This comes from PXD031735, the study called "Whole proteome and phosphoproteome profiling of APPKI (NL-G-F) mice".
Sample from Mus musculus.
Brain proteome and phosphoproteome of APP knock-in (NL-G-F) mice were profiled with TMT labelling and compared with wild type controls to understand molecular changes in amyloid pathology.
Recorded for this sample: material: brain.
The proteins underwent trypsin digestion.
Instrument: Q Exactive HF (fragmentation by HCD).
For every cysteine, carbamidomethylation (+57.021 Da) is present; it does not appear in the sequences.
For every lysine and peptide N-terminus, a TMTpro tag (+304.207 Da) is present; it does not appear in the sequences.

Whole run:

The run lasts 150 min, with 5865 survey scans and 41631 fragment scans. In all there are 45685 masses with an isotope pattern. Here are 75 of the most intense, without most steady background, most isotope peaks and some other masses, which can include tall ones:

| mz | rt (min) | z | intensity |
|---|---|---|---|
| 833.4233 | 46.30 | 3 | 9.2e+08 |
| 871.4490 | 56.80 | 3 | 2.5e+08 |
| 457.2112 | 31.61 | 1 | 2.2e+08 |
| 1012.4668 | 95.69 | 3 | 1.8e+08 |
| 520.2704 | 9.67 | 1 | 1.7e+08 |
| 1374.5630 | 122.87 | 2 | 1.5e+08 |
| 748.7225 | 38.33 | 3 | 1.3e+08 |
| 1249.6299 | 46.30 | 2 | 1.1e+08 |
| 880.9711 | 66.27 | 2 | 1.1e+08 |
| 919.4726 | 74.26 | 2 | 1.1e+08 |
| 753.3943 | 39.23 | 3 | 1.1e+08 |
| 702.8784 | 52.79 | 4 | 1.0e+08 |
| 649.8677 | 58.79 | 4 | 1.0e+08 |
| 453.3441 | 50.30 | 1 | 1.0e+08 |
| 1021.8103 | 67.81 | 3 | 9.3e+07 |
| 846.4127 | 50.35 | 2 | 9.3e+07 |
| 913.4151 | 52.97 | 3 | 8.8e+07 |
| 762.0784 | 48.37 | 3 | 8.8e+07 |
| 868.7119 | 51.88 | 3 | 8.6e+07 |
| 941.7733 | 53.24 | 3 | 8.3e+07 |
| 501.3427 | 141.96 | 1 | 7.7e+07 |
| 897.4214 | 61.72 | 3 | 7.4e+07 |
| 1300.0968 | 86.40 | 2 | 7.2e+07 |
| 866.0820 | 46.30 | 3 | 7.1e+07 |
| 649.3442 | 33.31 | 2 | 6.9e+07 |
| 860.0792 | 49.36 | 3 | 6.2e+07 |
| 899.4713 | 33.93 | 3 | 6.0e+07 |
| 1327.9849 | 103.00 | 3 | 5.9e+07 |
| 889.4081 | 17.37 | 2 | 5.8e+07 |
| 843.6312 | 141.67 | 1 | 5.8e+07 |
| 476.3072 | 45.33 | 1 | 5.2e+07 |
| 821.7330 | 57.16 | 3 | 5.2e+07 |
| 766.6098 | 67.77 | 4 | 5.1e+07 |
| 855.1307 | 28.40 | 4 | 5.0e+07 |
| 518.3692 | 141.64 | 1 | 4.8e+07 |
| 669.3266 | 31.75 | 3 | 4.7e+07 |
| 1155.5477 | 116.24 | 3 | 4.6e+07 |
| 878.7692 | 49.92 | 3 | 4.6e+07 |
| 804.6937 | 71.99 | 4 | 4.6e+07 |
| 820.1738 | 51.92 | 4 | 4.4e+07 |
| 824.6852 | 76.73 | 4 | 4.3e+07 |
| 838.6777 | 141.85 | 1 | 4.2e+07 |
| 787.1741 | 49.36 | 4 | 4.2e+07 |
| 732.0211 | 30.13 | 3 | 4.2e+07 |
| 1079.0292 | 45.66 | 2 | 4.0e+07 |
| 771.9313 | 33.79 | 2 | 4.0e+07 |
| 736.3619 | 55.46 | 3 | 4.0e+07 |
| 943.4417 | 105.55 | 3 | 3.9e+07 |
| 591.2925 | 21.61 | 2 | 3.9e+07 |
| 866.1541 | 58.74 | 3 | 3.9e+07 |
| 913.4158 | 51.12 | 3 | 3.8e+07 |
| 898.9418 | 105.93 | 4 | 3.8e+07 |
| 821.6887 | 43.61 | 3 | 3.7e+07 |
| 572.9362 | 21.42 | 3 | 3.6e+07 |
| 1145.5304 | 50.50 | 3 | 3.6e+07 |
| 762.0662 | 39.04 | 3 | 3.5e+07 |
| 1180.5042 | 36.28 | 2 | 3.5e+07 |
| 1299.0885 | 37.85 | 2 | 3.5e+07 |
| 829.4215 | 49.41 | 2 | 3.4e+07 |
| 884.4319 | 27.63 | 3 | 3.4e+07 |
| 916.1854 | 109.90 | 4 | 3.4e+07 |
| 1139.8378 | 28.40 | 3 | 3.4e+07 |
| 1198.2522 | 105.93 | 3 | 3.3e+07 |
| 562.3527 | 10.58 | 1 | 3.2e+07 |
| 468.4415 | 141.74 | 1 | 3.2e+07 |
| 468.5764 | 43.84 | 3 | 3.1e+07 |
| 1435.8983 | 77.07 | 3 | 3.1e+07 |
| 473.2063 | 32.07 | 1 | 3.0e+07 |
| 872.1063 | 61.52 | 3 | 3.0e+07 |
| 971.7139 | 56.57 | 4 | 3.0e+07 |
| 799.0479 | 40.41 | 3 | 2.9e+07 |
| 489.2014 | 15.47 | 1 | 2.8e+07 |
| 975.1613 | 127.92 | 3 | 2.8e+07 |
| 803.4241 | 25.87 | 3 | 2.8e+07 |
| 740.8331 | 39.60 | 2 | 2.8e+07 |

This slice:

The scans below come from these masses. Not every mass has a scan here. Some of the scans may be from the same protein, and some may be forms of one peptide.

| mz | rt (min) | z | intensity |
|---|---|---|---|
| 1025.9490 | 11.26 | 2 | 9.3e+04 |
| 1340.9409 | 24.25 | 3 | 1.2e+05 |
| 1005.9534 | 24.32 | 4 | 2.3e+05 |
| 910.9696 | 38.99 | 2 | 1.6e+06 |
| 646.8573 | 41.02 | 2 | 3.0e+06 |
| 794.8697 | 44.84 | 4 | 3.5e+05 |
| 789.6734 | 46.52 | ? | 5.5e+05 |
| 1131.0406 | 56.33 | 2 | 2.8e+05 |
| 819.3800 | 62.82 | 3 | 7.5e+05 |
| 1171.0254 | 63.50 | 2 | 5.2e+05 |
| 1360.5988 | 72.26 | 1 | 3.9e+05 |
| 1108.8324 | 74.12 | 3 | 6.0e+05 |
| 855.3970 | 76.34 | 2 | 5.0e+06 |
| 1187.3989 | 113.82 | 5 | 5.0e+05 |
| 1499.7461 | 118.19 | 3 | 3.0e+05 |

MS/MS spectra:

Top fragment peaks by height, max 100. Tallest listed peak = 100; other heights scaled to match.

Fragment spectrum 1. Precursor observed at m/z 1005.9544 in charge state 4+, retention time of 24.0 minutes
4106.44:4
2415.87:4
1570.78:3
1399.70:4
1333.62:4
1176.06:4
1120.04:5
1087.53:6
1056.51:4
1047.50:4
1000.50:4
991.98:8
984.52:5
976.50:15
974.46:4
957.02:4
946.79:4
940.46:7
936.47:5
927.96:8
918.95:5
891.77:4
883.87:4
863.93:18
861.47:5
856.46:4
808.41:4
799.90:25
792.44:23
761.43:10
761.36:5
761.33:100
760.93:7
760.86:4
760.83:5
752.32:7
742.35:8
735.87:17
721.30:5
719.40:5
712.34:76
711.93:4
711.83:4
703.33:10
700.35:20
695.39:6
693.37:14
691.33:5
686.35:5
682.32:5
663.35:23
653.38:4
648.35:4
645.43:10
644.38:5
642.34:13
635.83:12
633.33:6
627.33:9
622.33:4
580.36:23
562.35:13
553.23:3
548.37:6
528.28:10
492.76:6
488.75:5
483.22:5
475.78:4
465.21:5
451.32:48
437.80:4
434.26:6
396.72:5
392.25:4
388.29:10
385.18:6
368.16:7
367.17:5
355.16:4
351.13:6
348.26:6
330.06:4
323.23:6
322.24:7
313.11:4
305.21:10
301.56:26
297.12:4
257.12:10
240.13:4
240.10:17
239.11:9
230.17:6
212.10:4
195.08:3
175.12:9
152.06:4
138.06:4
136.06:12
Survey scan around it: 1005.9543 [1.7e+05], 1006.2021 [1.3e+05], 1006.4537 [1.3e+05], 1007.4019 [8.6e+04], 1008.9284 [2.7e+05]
Assignments: 305.21 is cleaved tag, 385.18 is internal QQQ, 396.72 is y4++, 434.26 is b1, 451.32 is y1, 488.75 is y6-H3PO4++, 492.76 is b5++, 528.28 is b6++, 562.35 is y2-H2O, 580.36 is y2, 635.83 is b8++, 695.39 is y3, 700.35 is b9++, 719.40 is b3, 735.87 is b10++, 792.44 is y4, 799.90 is b11++, 856.46 is b4, 861.47 is y5-H3PO4, 863.93 is b12++, 918.95 is b13-H2O++, 927.96 is b13++, 976.50 is y6-H3PO4, 984.52 is b5, 991.98 is b14++, 1047.50 is b15-NH3++, 1120.04 is b16++, 1399.70 is b9
Interpretation: EREHQASQEAQQQQQQQGLS[Phospho]DQDS[Phospho]PDEK (prob. 99%)
Protein: Transmembrane and coiled-coil domains protein 2 (Tmcc2, Q80W04)

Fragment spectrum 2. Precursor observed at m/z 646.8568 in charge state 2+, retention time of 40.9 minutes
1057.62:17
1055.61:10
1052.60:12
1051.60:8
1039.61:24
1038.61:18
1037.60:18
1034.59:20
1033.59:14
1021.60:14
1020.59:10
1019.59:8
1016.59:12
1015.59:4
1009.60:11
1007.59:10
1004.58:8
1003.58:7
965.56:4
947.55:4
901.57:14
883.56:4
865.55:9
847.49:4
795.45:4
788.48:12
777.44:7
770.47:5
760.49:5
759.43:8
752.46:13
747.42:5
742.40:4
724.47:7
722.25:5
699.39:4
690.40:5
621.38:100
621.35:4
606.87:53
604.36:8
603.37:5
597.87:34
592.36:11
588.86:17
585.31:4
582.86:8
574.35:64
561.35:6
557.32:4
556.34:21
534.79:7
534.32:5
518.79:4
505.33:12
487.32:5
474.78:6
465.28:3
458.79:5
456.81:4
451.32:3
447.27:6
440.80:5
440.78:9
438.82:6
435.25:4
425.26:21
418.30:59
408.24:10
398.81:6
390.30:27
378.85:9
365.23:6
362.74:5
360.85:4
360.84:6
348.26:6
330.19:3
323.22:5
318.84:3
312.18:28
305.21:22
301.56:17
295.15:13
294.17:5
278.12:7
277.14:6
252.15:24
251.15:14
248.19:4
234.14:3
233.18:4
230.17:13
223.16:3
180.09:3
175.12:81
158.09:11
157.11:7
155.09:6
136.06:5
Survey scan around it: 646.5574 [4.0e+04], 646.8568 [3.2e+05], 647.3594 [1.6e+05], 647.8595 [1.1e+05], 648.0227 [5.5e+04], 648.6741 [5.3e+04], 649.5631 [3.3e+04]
Assignments: 157.11 is y1-H2O, 158.09 is y1-NH3, 175.12 is y1, 223.16 is internal LH-CO, 251.15 is internal LH, 294.17 is y2-H2O, 295.15 is y2-NH3, 305.21 is cleaved tag, 312.18 is y2, 390.30 is a1, 408.24 is y3-NH3, 418.30 is b1, 425.26 is y3, 447.27 is internal PVLH, 487.32 is b2-H2O, 505.33 is b2, 574.35 is b3-H3PO4, 597.87 is parent-H3PO4++, 604.36 is y5-NH3, 621.38 is y5, 690.40 is y6-H3PO4, 770.47 is b5-H3PO4, 777.44 is y7-H3PO4, 883.56 is b6-H3PO4
Interpretation: LSS[Phospho]PVLHR (prob. 99%)
Protein: Drebrin (Dbn1, Q9QXS6)

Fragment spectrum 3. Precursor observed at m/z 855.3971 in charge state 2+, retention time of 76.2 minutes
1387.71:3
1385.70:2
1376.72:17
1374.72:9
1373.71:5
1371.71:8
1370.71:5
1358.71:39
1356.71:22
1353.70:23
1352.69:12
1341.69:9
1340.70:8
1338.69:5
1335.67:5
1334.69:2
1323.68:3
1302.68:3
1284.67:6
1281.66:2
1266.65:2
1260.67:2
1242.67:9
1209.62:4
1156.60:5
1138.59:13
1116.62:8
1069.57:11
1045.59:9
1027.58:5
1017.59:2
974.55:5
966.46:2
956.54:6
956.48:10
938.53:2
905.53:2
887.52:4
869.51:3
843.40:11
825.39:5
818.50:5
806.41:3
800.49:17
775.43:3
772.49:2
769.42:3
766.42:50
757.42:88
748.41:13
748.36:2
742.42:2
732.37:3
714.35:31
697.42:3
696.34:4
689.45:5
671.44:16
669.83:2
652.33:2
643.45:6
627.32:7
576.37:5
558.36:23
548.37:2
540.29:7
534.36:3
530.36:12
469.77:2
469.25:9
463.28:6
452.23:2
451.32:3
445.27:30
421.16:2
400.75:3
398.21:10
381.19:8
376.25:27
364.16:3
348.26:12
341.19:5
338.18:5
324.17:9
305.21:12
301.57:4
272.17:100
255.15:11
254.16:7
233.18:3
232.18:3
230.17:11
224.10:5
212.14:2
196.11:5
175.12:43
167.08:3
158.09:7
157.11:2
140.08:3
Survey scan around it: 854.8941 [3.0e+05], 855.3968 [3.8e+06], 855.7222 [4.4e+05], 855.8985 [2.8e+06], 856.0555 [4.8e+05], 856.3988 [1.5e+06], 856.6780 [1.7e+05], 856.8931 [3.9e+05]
Assignments: 157.11 is y1-H2O, 158.09 is y1-NH3, 175.12 is y1, 254.16 is y2-H2O, 255.15 is y2-NH3, 272.17 is y2, 305.21 is cleaved tag, 341.19 is y3-H3PO4, 348.26 is a1, 376.25 is b1, 398.21 is y4-H3PO4, 421.16 is y3-H2O, 445.27 is b2-H3PO4, 469.25 is y5-H3PO4, 540.29 is y6-H3PO4, 558.36 is b3-H3PO4, 627.32 is y7-H3PO4, 671.44 is b4-H3PO4, 714.35 is y8-H3PO4, 769.42 is b4, 800.49 is b5-H3PO4, 806.41 is parent-H3PO4++, 843.40 is y9-H3PO4, 887.52 is b6-H3PO4, 956.48 is y10-H3PO4, 974.55 is b7-H3PO4, 1045.59 is b8-H3PO4, 1069.57 is y11-H3PO4, 1116.62 is b9-H3PO4
Interpretation: AS[Phospho]LLESSAAGS[Phospho]PR (prob. 99%)
Protein: A-kinase anchor protein 5 (Akap5, D3YVF0)

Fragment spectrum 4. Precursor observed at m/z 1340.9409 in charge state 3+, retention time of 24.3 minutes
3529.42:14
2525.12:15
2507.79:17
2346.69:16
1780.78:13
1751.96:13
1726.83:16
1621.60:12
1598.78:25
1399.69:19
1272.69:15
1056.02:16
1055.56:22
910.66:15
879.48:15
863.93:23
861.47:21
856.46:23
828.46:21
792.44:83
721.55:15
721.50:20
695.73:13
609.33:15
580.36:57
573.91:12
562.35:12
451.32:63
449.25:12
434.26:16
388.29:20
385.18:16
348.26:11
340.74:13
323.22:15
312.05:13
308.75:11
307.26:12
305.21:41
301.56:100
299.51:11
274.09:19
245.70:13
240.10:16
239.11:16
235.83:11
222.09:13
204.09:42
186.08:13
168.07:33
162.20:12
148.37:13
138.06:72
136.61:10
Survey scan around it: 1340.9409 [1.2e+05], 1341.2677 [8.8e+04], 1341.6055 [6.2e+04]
The same neutral mass as scan 1, in a different charge state and at about the same time. Recurring here: scan 1's b1, b4, b9, b12++, y1, y2 and y4.
Assignments: 305.21 is cleaved tag, 385.18 is internal QQQ, 434.26 is b1, 451.32 is y1, 562.35 is y2-H2O, 580.36 is y2, 792.44 is y4, 828.46 is a4, 856.46 is b4, 861.47 is y5-H3PO4, 863.93 is b12++, 1055.56 is b6, 1056.02 is b15++, 1399.69 is b9, 1598.78 is b11, 1726.83 is b12
Interpretation: EREHQASQEAQQQQQQQGLS[Phospho]DQDS[Phospho]PDEK (prob. 90%)
Protein: Transmembrane and coiled-coil domains protein 2 (Tmcc2, Q80W04)

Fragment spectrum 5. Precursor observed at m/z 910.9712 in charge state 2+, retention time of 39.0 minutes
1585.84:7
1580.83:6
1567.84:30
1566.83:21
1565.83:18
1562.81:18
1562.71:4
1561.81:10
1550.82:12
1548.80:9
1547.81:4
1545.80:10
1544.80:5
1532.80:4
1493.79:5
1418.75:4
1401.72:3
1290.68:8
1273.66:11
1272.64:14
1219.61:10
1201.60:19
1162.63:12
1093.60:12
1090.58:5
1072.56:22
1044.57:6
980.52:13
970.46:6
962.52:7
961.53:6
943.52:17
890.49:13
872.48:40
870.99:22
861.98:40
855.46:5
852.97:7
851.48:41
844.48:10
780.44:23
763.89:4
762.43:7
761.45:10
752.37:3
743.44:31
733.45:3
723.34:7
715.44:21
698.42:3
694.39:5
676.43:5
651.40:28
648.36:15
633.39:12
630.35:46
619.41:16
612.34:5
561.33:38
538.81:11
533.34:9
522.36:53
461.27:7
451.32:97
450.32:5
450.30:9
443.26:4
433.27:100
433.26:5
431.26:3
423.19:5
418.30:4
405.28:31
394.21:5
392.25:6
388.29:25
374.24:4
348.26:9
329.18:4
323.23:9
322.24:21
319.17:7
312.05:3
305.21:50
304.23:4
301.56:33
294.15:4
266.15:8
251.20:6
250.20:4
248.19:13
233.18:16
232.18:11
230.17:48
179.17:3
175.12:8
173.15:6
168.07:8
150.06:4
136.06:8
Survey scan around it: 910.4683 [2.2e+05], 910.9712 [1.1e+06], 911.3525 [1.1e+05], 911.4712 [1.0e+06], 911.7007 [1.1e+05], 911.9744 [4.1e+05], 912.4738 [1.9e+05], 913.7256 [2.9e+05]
Assignments: 305.21 is cleaved tag, 405.28 is a1, 433.27 is b1, 451.32 is y1, 522.36 is y2, 533.34 is a2, 561.33 is b2, 630.35 is b3-H3PO4, 633.39 is y3-H2O, 651.40 is y3, 743.44 is b4-H3PO4, 762.43 is y4-H2O, 780.44 is y4, 851.48 is y5, 861.98 is parent-H3PO4++, 872.48 is b5-H3PO4, 943.52 is b6-H3PO4, 962.52 is y6-H2O, 970.46 is b5, 980.52 is y6, 1072.56 is b7-H3PO4, 1093.60 is y7, 1162.63 is y8-H3PO4, 1201.60 is b8-H3PO4, 1272.64 is b9-H3PO4, 1290.68 is y9-H3PO4
Interpretation: QQS[Phospho]LEAEEAK (prob. 99%)
Protein: Drebrin (Dbn1, Q9QXS6)

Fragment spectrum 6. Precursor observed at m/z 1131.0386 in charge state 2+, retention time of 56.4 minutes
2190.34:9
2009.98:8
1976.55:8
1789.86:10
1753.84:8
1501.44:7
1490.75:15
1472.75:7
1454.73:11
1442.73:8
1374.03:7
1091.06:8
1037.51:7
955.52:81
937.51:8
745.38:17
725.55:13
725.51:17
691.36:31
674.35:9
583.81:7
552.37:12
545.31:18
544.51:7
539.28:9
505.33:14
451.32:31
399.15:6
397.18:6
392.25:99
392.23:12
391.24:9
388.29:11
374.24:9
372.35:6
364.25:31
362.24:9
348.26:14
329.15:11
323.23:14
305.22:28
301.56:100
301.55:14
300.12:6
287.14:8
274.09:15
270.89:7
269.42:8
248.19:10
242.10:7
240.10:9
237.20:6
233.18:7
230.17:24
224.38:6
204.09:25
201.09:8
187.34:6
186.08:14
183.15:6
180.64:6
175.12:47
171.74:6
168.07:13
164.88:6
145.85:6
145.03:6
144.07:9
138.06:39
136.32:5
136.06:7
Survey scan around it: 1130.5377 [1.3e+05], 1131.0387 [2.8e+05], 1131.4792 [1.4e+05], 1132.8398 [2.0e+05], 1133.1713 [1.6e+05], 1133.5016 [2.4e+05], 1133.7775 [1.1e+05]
Assignments: 175.12 is y1, 287.14 is y2-NH3, 300.12 is internal PSD, 305.22 is cleaved tag, 329.15 is internal AEQ, 364.25 is a1, 392.25 is b1, 539.28 is internal PIAEQ, 545.31 is y4, 674.35 is y5, 691.36 is b4, 745.38 is y6, 937.51 is y8-H2O, 955.52 is y8, 1037.51 is b8
Interpretation: SPSDSSTAST[Phospho]PIAEQIER as its M+1 isotope (prob. 65%); or SPSDSSTAS[Phospho]TPIAEQIER as its M+1 isotope (prob. 15%); or SPSDS[Phospho]STASTPIAEQIER as its M+1 isotope (prob. 5%); or other (prob. 15%)
Protein: Drebrin (Dbn1, Q9QXS6)

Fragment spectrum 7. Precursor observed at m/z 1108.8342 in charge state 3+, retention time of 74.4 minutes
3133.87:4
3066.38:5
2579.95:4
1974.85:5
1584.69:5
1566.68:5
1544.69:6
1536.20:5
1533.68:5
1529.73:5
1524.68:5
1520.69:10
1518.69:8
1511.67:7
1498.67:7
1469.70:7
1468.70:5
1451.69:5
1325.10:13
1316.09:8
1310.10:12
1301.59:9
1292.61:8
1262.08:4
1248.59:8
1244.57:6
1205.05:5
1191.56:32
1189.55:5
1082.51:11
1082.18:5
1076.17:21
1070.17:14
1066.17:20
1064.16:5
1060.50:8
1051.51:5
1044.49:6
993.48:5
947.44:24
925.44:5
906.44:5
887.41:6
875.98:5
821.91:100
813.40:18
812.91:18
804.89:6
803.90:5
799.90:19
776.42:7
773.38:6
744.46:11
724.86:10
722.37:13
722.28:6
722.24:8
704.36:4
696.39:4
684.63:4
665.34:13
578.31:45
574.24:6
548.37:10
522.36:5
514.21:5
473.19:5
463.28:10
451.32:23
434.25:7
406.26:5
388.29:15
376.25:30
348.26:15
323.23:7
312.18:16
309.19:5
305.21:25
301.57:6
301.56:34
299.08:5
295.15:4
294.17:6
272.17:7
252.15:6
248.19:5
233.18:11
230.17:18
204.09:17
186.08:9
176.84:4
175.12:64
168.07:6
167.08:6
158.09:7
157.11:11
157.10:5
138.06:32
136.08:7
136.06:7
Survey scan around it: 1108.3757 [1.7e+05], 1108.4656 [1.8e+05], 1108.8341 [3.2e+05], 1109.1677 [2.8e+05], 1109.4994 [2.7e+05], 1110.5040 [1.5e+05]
Assignments: 136.08 is immonium Y, 157.11 is y1-H2O, 158.09 is y1-NH3, 175.12 is y1, 294.17 is y2-H2O, 295.15 is y2-NH3, 305.21 is cleaved tag, 312.18 is y2, 348.26 is a1, 376.25 is b1, 463.28 is b2, 578.31 is b3, 665.34 is b4, 696.39 is internal PPRTPF, 704.36 is b5-H2O, 722.37 is b5, 812.91 is y13-NH3++, 906.44 is b7, 993.48 is b8, 1082.51 is y19++, 1566.68 is b27-NH3++, 1584.69 is b15-H3PO4
Interpretation: ASDSGPSSS[Phospho]SSSSSSPPRTPFPYITCHR as its M+1 isotope (prob. 40%); or ASDSGPSSSSSSSSS[Phospho]PPRTPFPYITCHR as its M+1 isotope (prob. 10%); or ASDSGPSSSSSSSSSPPRT[Phospho]PFPYITCHR as its M+1 isotope (prob. 10%); or ASDSGPSSSS[Phospho]SSSSSPPRTPFPYITCHR as its M+1 isotope (prob. 5%); or other (prob. 35%)
Protein: Drebrin (Dbn1, Q9QXS6), if the peptide is right

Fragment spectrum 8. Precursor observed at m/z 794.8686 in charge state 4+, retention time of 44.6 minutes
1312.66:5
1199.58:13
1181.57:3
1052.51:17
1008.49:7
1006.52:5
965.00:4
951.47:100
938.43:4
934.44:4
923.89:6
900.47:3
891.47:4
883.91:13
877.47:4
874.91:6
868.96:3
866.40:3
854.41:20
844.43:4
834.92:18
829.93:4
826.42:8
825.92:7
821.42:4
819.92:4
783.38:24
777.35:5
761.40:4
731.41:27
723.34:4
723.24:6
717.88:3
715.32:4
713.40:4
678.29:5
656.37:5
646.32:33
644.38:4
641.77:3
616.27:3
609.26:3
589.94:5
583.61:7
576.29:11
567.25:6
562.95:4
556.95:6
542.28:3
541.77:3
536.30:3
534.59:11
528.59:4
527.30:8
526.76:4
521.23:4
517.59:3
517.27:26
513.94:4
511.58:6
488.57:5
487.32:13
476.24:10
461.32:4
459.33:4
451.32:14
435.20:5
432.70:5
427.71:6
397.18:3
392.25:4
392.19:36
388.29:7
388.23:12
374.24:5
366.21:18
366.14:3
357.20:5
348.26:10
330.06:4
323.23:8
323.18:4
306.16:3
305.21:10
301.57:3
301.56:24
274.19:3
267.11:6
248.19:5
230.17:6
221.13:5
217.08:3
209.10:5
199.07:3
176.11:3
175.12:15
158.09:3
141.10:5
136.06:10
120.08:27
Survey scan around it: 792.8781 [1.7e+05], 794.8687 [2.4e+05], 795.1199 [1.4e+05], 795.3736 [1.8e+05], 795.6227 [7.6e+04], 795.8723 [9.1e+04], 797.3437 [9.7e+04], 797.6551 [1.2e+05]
Assignments: 120.08 is immonium F, 158.09 is y1-NH3, 175.12 is y1, 199.07 is internal SE-H2O, 209.10 is internal AH, 217.08 is internal SE, 267.11 is internal HE, 274.19 is y2, 305.21 is cleaved tag, 306.16 is internal PAH, 323.18 is b3-NH3++, 366.21 is b4-H3PO4++, 388.23 is y3, 392.19 is y6++, 427.71 is y7++, 435.20 is internal PAHE, 461.32 is b1, 476.24 is y8++, 517.27 is y4, 521.23 is b10+++, 526.76 is y9++, 541.77 is b6++, 542.28 is b6++ isotope, 576.29 is b7-H3PO4++, 616.27 is b7-H2O++, 644.38 is b3-H2O, 646.32 is y5, 678.29 is internal PAHEEN, 715.32 is b9-H2O++, 731.41 is b4-H3PO4, 783.38 is y6, 854.41 is y7, 883.91 is b13-H3PO4++, 923.89 is b13-H2O++, 934.44 is y8-NH3, 951.47 is y8, 1052.51 is y9, 1181.57 is y10-H2O, 1199.58 is y10, 1312.66 is y11
Interpretation: RNSS[Phospho]PRS[Phospho]PTNSSEIFTPAHEENVR (prob. 60%); or RNS[Phospho]SPRS[Phospho]PTNSSEIFTPAHEENVR (prob. 15%); or RNSS[Phospho]PRSPTNS[Phospho]SEIFTPAHEENVR (prob. 10%); or RNSS[Phospho]PRSPT[Phospho]NSSEIFTPAHEENVR (prob. 5%)
Protein: Mapk-regulated corepressor-interacting protein 1 (Mcrip1, Q3UGS4)

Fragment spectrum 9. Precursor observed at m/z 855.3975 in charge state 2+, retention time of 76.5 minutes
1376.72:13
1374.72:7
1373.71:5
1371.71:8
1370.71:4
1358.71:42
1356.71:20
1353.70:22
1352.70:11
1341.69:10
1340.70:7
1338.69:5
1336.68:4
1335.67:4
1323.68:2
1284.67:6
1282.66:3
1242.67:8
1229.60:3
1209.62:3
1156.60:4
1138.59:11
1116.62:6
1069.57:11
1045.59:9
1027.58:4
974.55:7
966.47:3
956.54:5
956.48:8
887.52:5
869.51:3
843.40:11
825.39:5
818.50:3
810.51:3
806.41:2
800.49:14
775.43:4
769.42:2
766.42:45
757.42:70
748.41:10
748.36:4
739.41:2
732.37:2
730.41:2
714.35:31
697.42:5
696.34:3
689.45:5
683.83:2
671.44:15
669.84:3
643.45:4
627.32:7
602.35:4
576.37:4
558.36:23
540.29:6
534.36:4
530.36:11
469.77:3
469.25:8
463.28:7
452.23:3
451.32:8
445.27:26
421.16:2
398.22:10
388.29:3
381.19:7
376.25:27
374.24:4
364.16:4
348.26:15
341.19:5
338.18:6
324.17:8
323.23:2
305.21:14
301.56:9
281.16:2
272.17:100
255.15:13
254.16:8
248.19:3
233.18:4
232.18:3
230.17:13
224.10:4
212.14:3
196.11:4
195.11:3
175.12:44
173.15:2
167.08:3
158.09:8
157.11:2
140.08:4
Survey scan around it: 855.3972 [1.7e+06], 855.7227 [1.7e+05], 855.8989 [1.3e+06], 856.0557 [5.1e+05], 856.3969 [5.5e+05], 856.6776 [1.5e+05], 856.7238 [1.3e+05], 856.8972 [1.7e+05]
The same precursor as scan 3 and at about the same time. Recurring here: that scan's b1, b4, y1 and y2.
Assignments: 157.11 is y1-H2O, 158.09 is y1-NH3, 175.12 is y1, 254.16 is y2-H2O, 255.15 is y2-NH3, 272.17 is y2, 305.21 is cleaved tag, 341.19 is y3-H3PO4, 348.26 is a1, 376.25 is b1, 398.22 is y4-H3PO4, 421.16 is y3-H2O, 445.27 is b2-H3PO4, 469.25 is y5-H3PO4, 540.29 is y6-H3PO4, 558.36 is b3-H3PO4, 627.32 is y7-H3PO4, 671.44 is b4-H3PO4, 714.35 is y8-H3PO4, 769.42 is b4, 800.49 is b5-H3PO4, 806.41 is parent-H3PO4++, 843.40 is y9-H3PO4, 887.52 is b6-H3PO4, 956.48 is y10-H3PO4, 974.55 is b7-H3PO4, 1045.59 is b8-H3PO4, 1069.57 is y11-H3PO4, 1116.62 is b9-H3PO4
Interpretation: AS[Phospho]LLESSAAGS[Phospho]PR (prob. 99%)
Protein: A-kinase anchor protein 5 (Akap5, D3YVF0)

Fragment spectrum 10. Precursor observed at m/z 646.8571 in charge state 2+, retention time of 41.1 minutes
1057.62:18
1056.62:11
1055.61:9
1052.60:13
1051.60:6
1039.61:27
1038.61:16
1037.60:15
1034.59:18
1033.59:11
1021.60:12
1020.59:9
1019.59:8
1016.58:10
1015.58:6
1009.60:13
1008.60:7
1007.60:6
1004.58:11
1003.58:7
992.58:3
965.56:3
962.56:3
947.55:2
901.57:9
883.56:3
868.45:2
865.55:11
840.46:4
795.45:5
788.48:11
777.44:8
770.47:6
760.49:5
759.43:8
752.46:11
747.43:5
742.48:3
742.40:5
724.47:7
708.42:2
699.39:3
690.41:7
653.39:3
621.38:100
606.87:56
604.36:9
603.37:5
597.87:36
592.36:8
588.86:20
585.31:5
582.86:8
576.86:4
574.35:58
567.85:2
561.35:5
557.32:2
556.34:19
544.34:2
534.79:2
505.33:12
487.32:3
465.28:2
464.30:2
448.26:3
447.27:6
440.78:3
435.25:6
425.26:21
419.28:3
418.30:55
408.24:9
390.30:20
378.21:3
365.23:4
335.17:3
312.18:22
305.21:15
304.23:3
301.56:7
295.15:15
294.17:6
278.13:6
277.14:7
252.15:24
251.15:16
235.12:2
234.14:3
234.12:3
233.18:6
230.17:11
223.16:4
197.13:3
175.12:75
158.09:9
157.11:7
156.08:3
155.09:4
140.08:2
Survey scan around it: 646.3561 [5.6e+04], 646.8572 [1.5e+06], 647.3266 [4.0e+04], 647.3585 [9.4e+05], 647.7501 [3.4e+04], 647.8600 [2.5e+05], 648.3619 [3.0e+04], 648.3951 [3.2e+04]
Same precursor as scan 2 and at about the same time. The peaks in common include that scan's b1, b2, y1, y2, y3 and y5.
Assignments: 157.11 is y1-H2O, 158.09 is y1-NH3, 175.12 is y1, 197.13 is internal PV, 223.16 is internal LH-CO, 251.15 is internal LH, 294.17 is y2-H2O, 295.15 is y2-NH3, 305.21 is cleaved tag, 312.18 is y2, 390.30 is a1, 408.24 is y3-NH3, 418.30 is b1, 425.26 is y3, 447.27 is internal PVLH, 487.32 is b2-H2O, 505.33 is b2, 574.35 is b3-H3PO4, 597.87 is parent-H3PO4++, 604.36 is y5-NH3, 621.38 is y5, 690.41 is y6-H3PO4, 770.47 is b5-H3PO4, 777.44 is y7-H3PO4, 840.46 is a5, 868.45 is b5, 883.56 is b6-H3PO4
Interpretation: LSS[Phospho]PVLHR (prob. 99%)
Protein: Drebrin (Dbn1, Q9QXS6)

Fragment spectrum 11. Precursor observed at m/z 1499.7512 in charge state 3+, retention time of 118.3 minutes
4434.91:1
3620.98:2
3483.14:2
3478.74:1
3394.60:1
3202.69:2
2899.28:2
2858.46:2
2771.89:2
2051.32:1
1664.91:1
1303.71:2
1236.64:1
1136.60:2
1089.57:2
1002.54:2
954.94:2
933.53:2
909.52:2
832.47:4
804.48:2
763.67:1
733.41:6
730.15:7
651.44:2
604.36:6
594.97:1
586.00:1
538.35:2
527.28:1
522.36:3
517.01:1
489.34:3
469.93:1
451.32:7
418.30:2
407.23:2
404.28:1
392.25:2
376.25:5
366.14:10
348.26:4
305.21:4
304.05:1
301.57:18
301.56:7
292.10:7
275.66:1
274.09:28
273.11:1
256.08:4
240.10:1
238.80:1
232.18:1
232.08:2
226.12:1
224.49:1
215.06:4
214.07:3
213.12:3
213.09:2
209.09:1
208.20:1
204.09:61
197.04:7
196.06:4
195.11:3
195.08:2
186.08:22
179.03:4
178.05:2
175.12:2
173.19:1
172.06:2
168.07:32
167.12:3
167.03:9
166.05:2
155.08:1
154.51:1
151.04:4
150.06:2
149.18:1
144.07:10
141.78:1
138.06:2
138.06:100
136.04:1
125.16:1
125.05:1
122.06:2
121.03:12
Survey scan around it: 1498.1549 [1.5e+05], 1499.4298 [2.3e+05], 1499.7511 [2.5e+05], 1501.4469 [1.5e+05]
Assignments: 305.21 is cleaved tag, 348.26 is a1, 376.25 is b1, 451.32 is y1, 489.34 is b2, 538.35 is y2, 604.36 is b3, 651.44 is y3, 733.41 is b4, 804.48 is a5, 832.47 is b5, 909.52 is y5, 933.53 is b6, 1002.54 is b7-H2O, 1089.57 is b8-H2O, 1303.71 is y9-H2O
Interpretation: ALDEVTSSQPPPPPPPPPPTQEAQETT[Phospho]PSLDEELSK as its M+2 isotope (prob. 35%); or ALDEVTSSQPPPPPPPPPPTQEAQETTPS[Phospho]LDEELSK as its M+2 isotope (prob. 25%); or ALDEVTSSQPPPPPPPPPPTQEAQET[Phospho]TPSLDEELSK as its M+2 isotope (prob. 10%); or ALDEVTS[Phospho]SQPPPPPPPPPPTQEAQETTPSLDEELSK as its M+2 isotope (prob. 10%); or other (prob. 20%)
Protein: Drebrin (Dbn1, Q9QXS6), if the peptide is right

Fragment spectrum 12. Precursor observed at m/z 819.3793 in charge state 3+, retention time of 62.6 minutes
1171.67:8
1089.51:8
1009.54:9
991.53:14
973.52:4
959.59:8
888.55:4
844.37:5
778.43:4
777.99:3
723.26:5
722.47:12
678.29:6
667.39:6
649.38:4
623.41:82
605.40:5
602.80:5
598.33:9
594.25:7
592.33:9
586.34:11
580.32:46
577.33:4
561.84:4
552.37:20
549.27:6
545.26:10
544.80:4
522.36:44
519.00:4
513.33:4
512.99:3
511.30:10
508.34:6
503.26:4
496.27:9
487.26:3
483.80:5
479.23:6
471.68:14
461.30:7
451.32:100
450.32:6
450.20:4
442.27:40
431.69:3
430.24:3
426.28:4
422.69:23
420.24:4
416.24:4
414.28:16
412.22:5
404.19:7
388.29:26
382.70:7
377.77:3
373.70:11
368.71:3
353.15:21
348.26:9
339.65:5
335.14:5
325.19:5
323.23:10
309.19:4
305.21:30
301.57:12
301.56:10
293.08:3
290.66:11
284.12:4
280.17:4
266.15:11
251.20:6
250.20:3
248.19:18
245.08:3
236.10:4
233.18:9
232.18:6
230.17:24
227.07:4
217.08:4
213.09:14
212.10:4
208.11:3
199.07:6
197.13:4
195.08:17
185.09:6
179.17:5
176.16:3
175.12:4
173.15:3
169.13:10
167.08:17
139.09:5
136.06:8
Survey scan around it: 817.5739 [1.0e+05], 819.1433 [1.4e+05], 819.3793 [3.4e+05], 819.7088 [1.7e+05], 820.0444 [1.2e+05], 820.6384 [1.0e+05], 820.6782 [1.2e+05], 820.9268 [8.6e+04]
Assignments: -
Interpretation: unknown

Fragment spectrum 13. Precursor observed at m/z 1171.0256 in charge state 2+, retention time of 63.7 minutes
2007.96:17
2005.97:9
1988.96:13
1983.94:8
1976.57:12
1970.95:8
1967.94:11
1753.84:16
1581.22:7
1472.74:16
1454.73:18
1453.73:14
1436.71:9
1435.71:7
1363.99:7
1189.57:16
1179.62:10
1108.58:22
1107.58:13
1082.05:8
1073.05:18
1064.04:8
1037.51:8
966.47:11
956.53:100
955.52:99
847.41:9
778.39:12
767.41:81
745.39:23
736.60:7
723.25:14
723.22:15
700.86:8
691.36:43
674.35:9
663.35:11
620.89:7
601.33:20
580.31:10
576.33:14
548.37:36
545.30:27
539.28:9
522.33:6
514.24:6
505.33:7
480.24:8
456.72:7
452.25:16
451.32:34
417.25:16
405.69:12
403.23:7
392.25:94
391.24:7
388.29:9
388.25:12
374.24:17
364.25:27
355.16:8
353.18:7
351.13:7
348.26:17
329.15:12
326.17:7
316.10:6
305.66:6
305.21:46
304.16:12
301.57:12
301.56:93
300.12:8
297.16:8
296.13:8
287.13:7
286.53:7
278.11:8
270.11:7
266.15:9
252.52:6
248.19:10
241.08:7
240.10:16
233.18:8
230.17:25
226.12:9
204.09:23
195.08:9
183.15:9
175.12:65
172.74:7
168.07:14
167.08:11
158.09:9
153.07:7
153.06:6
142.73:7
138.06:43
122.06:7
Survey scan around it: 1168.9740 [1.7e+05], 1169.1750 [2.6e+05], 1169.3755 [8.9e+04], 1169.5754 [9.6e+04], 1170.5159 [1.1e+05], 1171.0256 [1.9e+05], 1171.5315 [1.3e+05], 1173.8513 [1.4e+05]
Assignments: 158.09 is y1-NH3, 175.12 is y1, 287.13 is y2-NH3, 300.12 is internal PSD, 304.16 is y2, 305.21 is cleaved tag, 329.15 is internal AEQ, 364.25 is a1, 392.25 is b1, 417.25 is y3, 539.28 is internal PIAEQ, 545.30 is y4, 576.33 is b3, 674.35 is y5, 691.36 is b4, 745.39 is y6, 778.39 is b5, 847.41 is b6-H2O, 955.52 is y8, 956.53 is y8 isotope, 966.47 is b7, 1037.51 is b8
Interpretation: SPSDSSTAS[Phospho]T[Phospho]PIAEQIER as its M+1 isotope (prob. 95%)
Protein: Drebrin (Dbn1, Q9QXS6)

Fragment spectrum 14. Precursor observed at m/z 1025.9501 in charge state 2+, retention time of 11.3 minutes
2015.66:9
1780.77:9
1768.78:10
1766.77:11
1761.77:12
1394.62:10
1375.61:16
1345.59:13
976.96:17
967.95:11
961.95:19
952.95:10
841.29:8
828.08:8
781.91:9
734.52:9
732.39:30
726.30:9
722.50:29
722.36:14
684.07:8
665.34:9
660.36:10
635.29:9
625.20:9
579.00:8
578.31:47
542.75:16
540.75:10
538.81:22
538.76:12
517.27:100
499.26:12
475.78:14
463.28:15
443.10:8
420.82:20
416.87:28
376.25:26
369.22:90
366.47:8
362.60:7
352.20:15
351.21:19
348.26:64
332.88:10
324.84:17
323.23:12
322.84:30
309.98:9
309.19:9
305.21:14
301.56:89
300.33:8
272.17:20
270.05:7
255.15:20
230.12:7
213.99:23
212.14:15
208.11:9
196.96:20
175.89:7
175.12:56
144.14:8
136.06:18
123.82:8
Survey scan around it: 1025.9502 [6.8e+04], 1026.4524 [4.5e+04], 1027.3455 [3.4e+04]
Assignments: 175.12 is y1, 255.15 is y2-NH3, 272.17 is y2, 305.21 is cleaved tag, 348.26 is a1, 351.21 is y3-H2O, 352.20 is y3-NH3, 369.22 is y3, 376.25 is b1, 463.28 is b2, 578.31 is b3, 665.34 is b4, 722.36 is b5, 976.96 is parent-H3PO4++, 1375.61 is y15-H3PO4
Interpretation: ASDSGPSSSSSSSSS[Phospho]PPR (prob. 45%); or ASDSGPSS[Phospho]SSSSSSSPPR (prob. 10%); or ASDSGPS[Phospho]SSSSSSSSPPR (prob. 10%); or ASDSGPSSS[Phospho]SSSSSSPPR (prob. 5%); or other (prob. 30%)
Protein: Drebrin (Dbn1, Q9QXS6), if the peptide is right

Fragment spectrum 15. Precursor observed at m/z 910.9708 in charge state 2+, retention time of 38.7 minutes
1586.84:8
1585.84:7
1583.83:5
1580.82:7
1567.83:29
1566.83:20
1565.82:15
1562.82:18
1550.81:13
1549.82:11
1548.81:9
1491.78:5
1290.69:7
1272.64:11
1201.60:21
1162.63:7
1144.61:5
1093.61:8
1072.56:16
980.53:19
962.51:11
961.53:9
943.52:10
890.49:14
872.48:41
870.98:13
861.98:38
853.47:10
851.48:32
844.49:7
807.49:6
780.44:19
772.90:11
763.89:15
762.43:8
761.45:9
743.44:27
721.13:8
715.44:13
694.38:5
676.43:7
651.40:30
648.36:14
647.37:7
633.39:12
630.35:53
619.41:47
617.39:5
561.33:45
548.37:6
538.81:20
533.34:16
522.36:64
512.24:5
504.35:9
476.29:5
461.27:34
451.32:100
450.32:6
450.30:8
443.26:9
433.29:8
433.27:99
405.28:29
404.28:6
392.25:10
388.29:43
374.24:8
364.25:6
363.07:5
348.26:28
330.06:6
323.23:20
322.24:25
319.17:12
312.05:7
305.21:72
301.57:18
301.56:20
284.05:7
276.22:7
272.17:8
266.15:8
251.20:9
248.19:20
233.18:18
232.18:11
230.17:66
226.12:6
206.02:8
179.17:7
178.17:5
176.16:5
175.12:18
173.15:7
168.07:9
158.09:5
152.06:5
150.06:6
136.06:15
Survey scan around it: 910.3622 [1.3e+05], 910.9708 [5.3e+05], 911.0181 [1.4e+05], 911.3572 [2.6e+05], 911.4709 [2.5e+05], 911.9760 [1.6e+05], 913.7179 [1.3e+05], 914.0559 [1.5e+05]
Same precursor as scan 5 and at about the same time. The peaks in common include that scan's b2, y1, y2, y3, y4, y5, y6 and y7.
Assignments: 305.21 is cleaved tag, 405.28 is a1, 433.27 is b1, 451.32 is y1, 504.35 is y2-H2O, 522.36 is y2, 533.34 is a2, 561.33 is b2, 630.35 is b3-H3PO4, 633.39 is y3-H2O, 651.40 is y3, 743.44 is b4-H3PO4, 762.43 is y4-H2O, 780.44 is y4, 851.48 is y5, 861.98 is parent-H3PO4++, 872.48 is b5-H3PO4, 943.52 is b6-H3PO4, 962.51 is y6-H2O, 980.53 is y6, 1072.56 is b7-H3PO4, 1093.61 is y7, 1162.63 is y8-H3PO4, 1201.60 is b8-H3PO4, 1272.64 is b9-H3PO4, 1290.69 is y9-H3PO4
Interpretation: QQS[Phospho]LEAEEAK (prob. 99%)
Protein: Drebrin (Dbn1, Q9QXS6)

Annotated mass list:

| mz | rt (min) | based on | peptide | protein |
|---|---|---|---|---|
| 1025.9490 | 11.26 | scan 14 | ASDSGPSSSSSSSSS[Phospho]PPR (only a guess) | Dbn1, if the peptide is right |
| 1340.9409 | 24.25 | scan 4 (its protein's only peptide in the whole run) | EREHQASQEAQQQQQQQGLS[Phospho]DQDS[Phospho]PDEK | Tmcc2 (rests on one peptide) |
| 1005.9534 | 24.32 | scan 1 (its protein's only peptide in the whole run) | EREHQASQEAQQQQQQQGLS[Phospho]DQDS[Phospho]PDEK | Tmcc2 (rests on one peptide) |
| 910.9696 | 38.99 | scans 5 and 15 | QQS[Phospho]LEAEEAK | Dbn1 |
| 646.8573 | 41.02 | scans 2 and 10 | LSS[Phospho]PVLHR | Dbn1 |
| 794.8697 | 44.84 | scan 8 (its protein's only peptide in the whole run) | RNSS[Phospho]PRS[Phospho]PTNSSEIFTPAHEENVR (site uncertain) | Mcrip1 (rests on one peptide) |
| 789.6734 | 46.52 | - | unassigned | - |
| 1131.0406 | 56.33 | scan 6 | SPSDSSTAST[Phospho]PIAEQIER as its M+1 isotope (site uncertain) | Dbn1 |
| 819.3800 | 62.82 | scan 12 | unassigned | - |
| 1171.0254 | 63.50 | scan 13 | SPSDSSTAS[Phospho]T[Phospho]PIAEQIER as its M+1 isotope | Dbn1 |
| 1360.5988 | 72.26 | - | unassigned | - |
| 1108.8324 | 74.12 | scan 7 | ASDSGPSSS[Phospho]SSSSSSPPRTPFPYITCHR as its M+1 isotope (only a guess) | Dbn1, if the peptide is right |
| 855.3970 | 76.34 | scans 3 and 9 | AS[Phospho]LLESSAAGS[Phospho]PR | Akap5 |
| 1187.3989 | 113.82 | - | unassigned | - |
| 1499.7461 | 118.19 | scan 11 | ALDEVTSSQPPPPPPPPPPTQEAQETT[Phospho]PSLDEELSK as its M+2 isotope (only a guess) | Dbn1, if the peptide is right |

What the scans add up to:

- Scans 2, 5, 6, 10, 13 and 15: 3 peptides of Drebrin (Dbn1, Q9QXS6). These scans cover residues 140-147, 239-248 and 385-402 of its 706 residues. Scans 7, 11 and 14 may belong here too.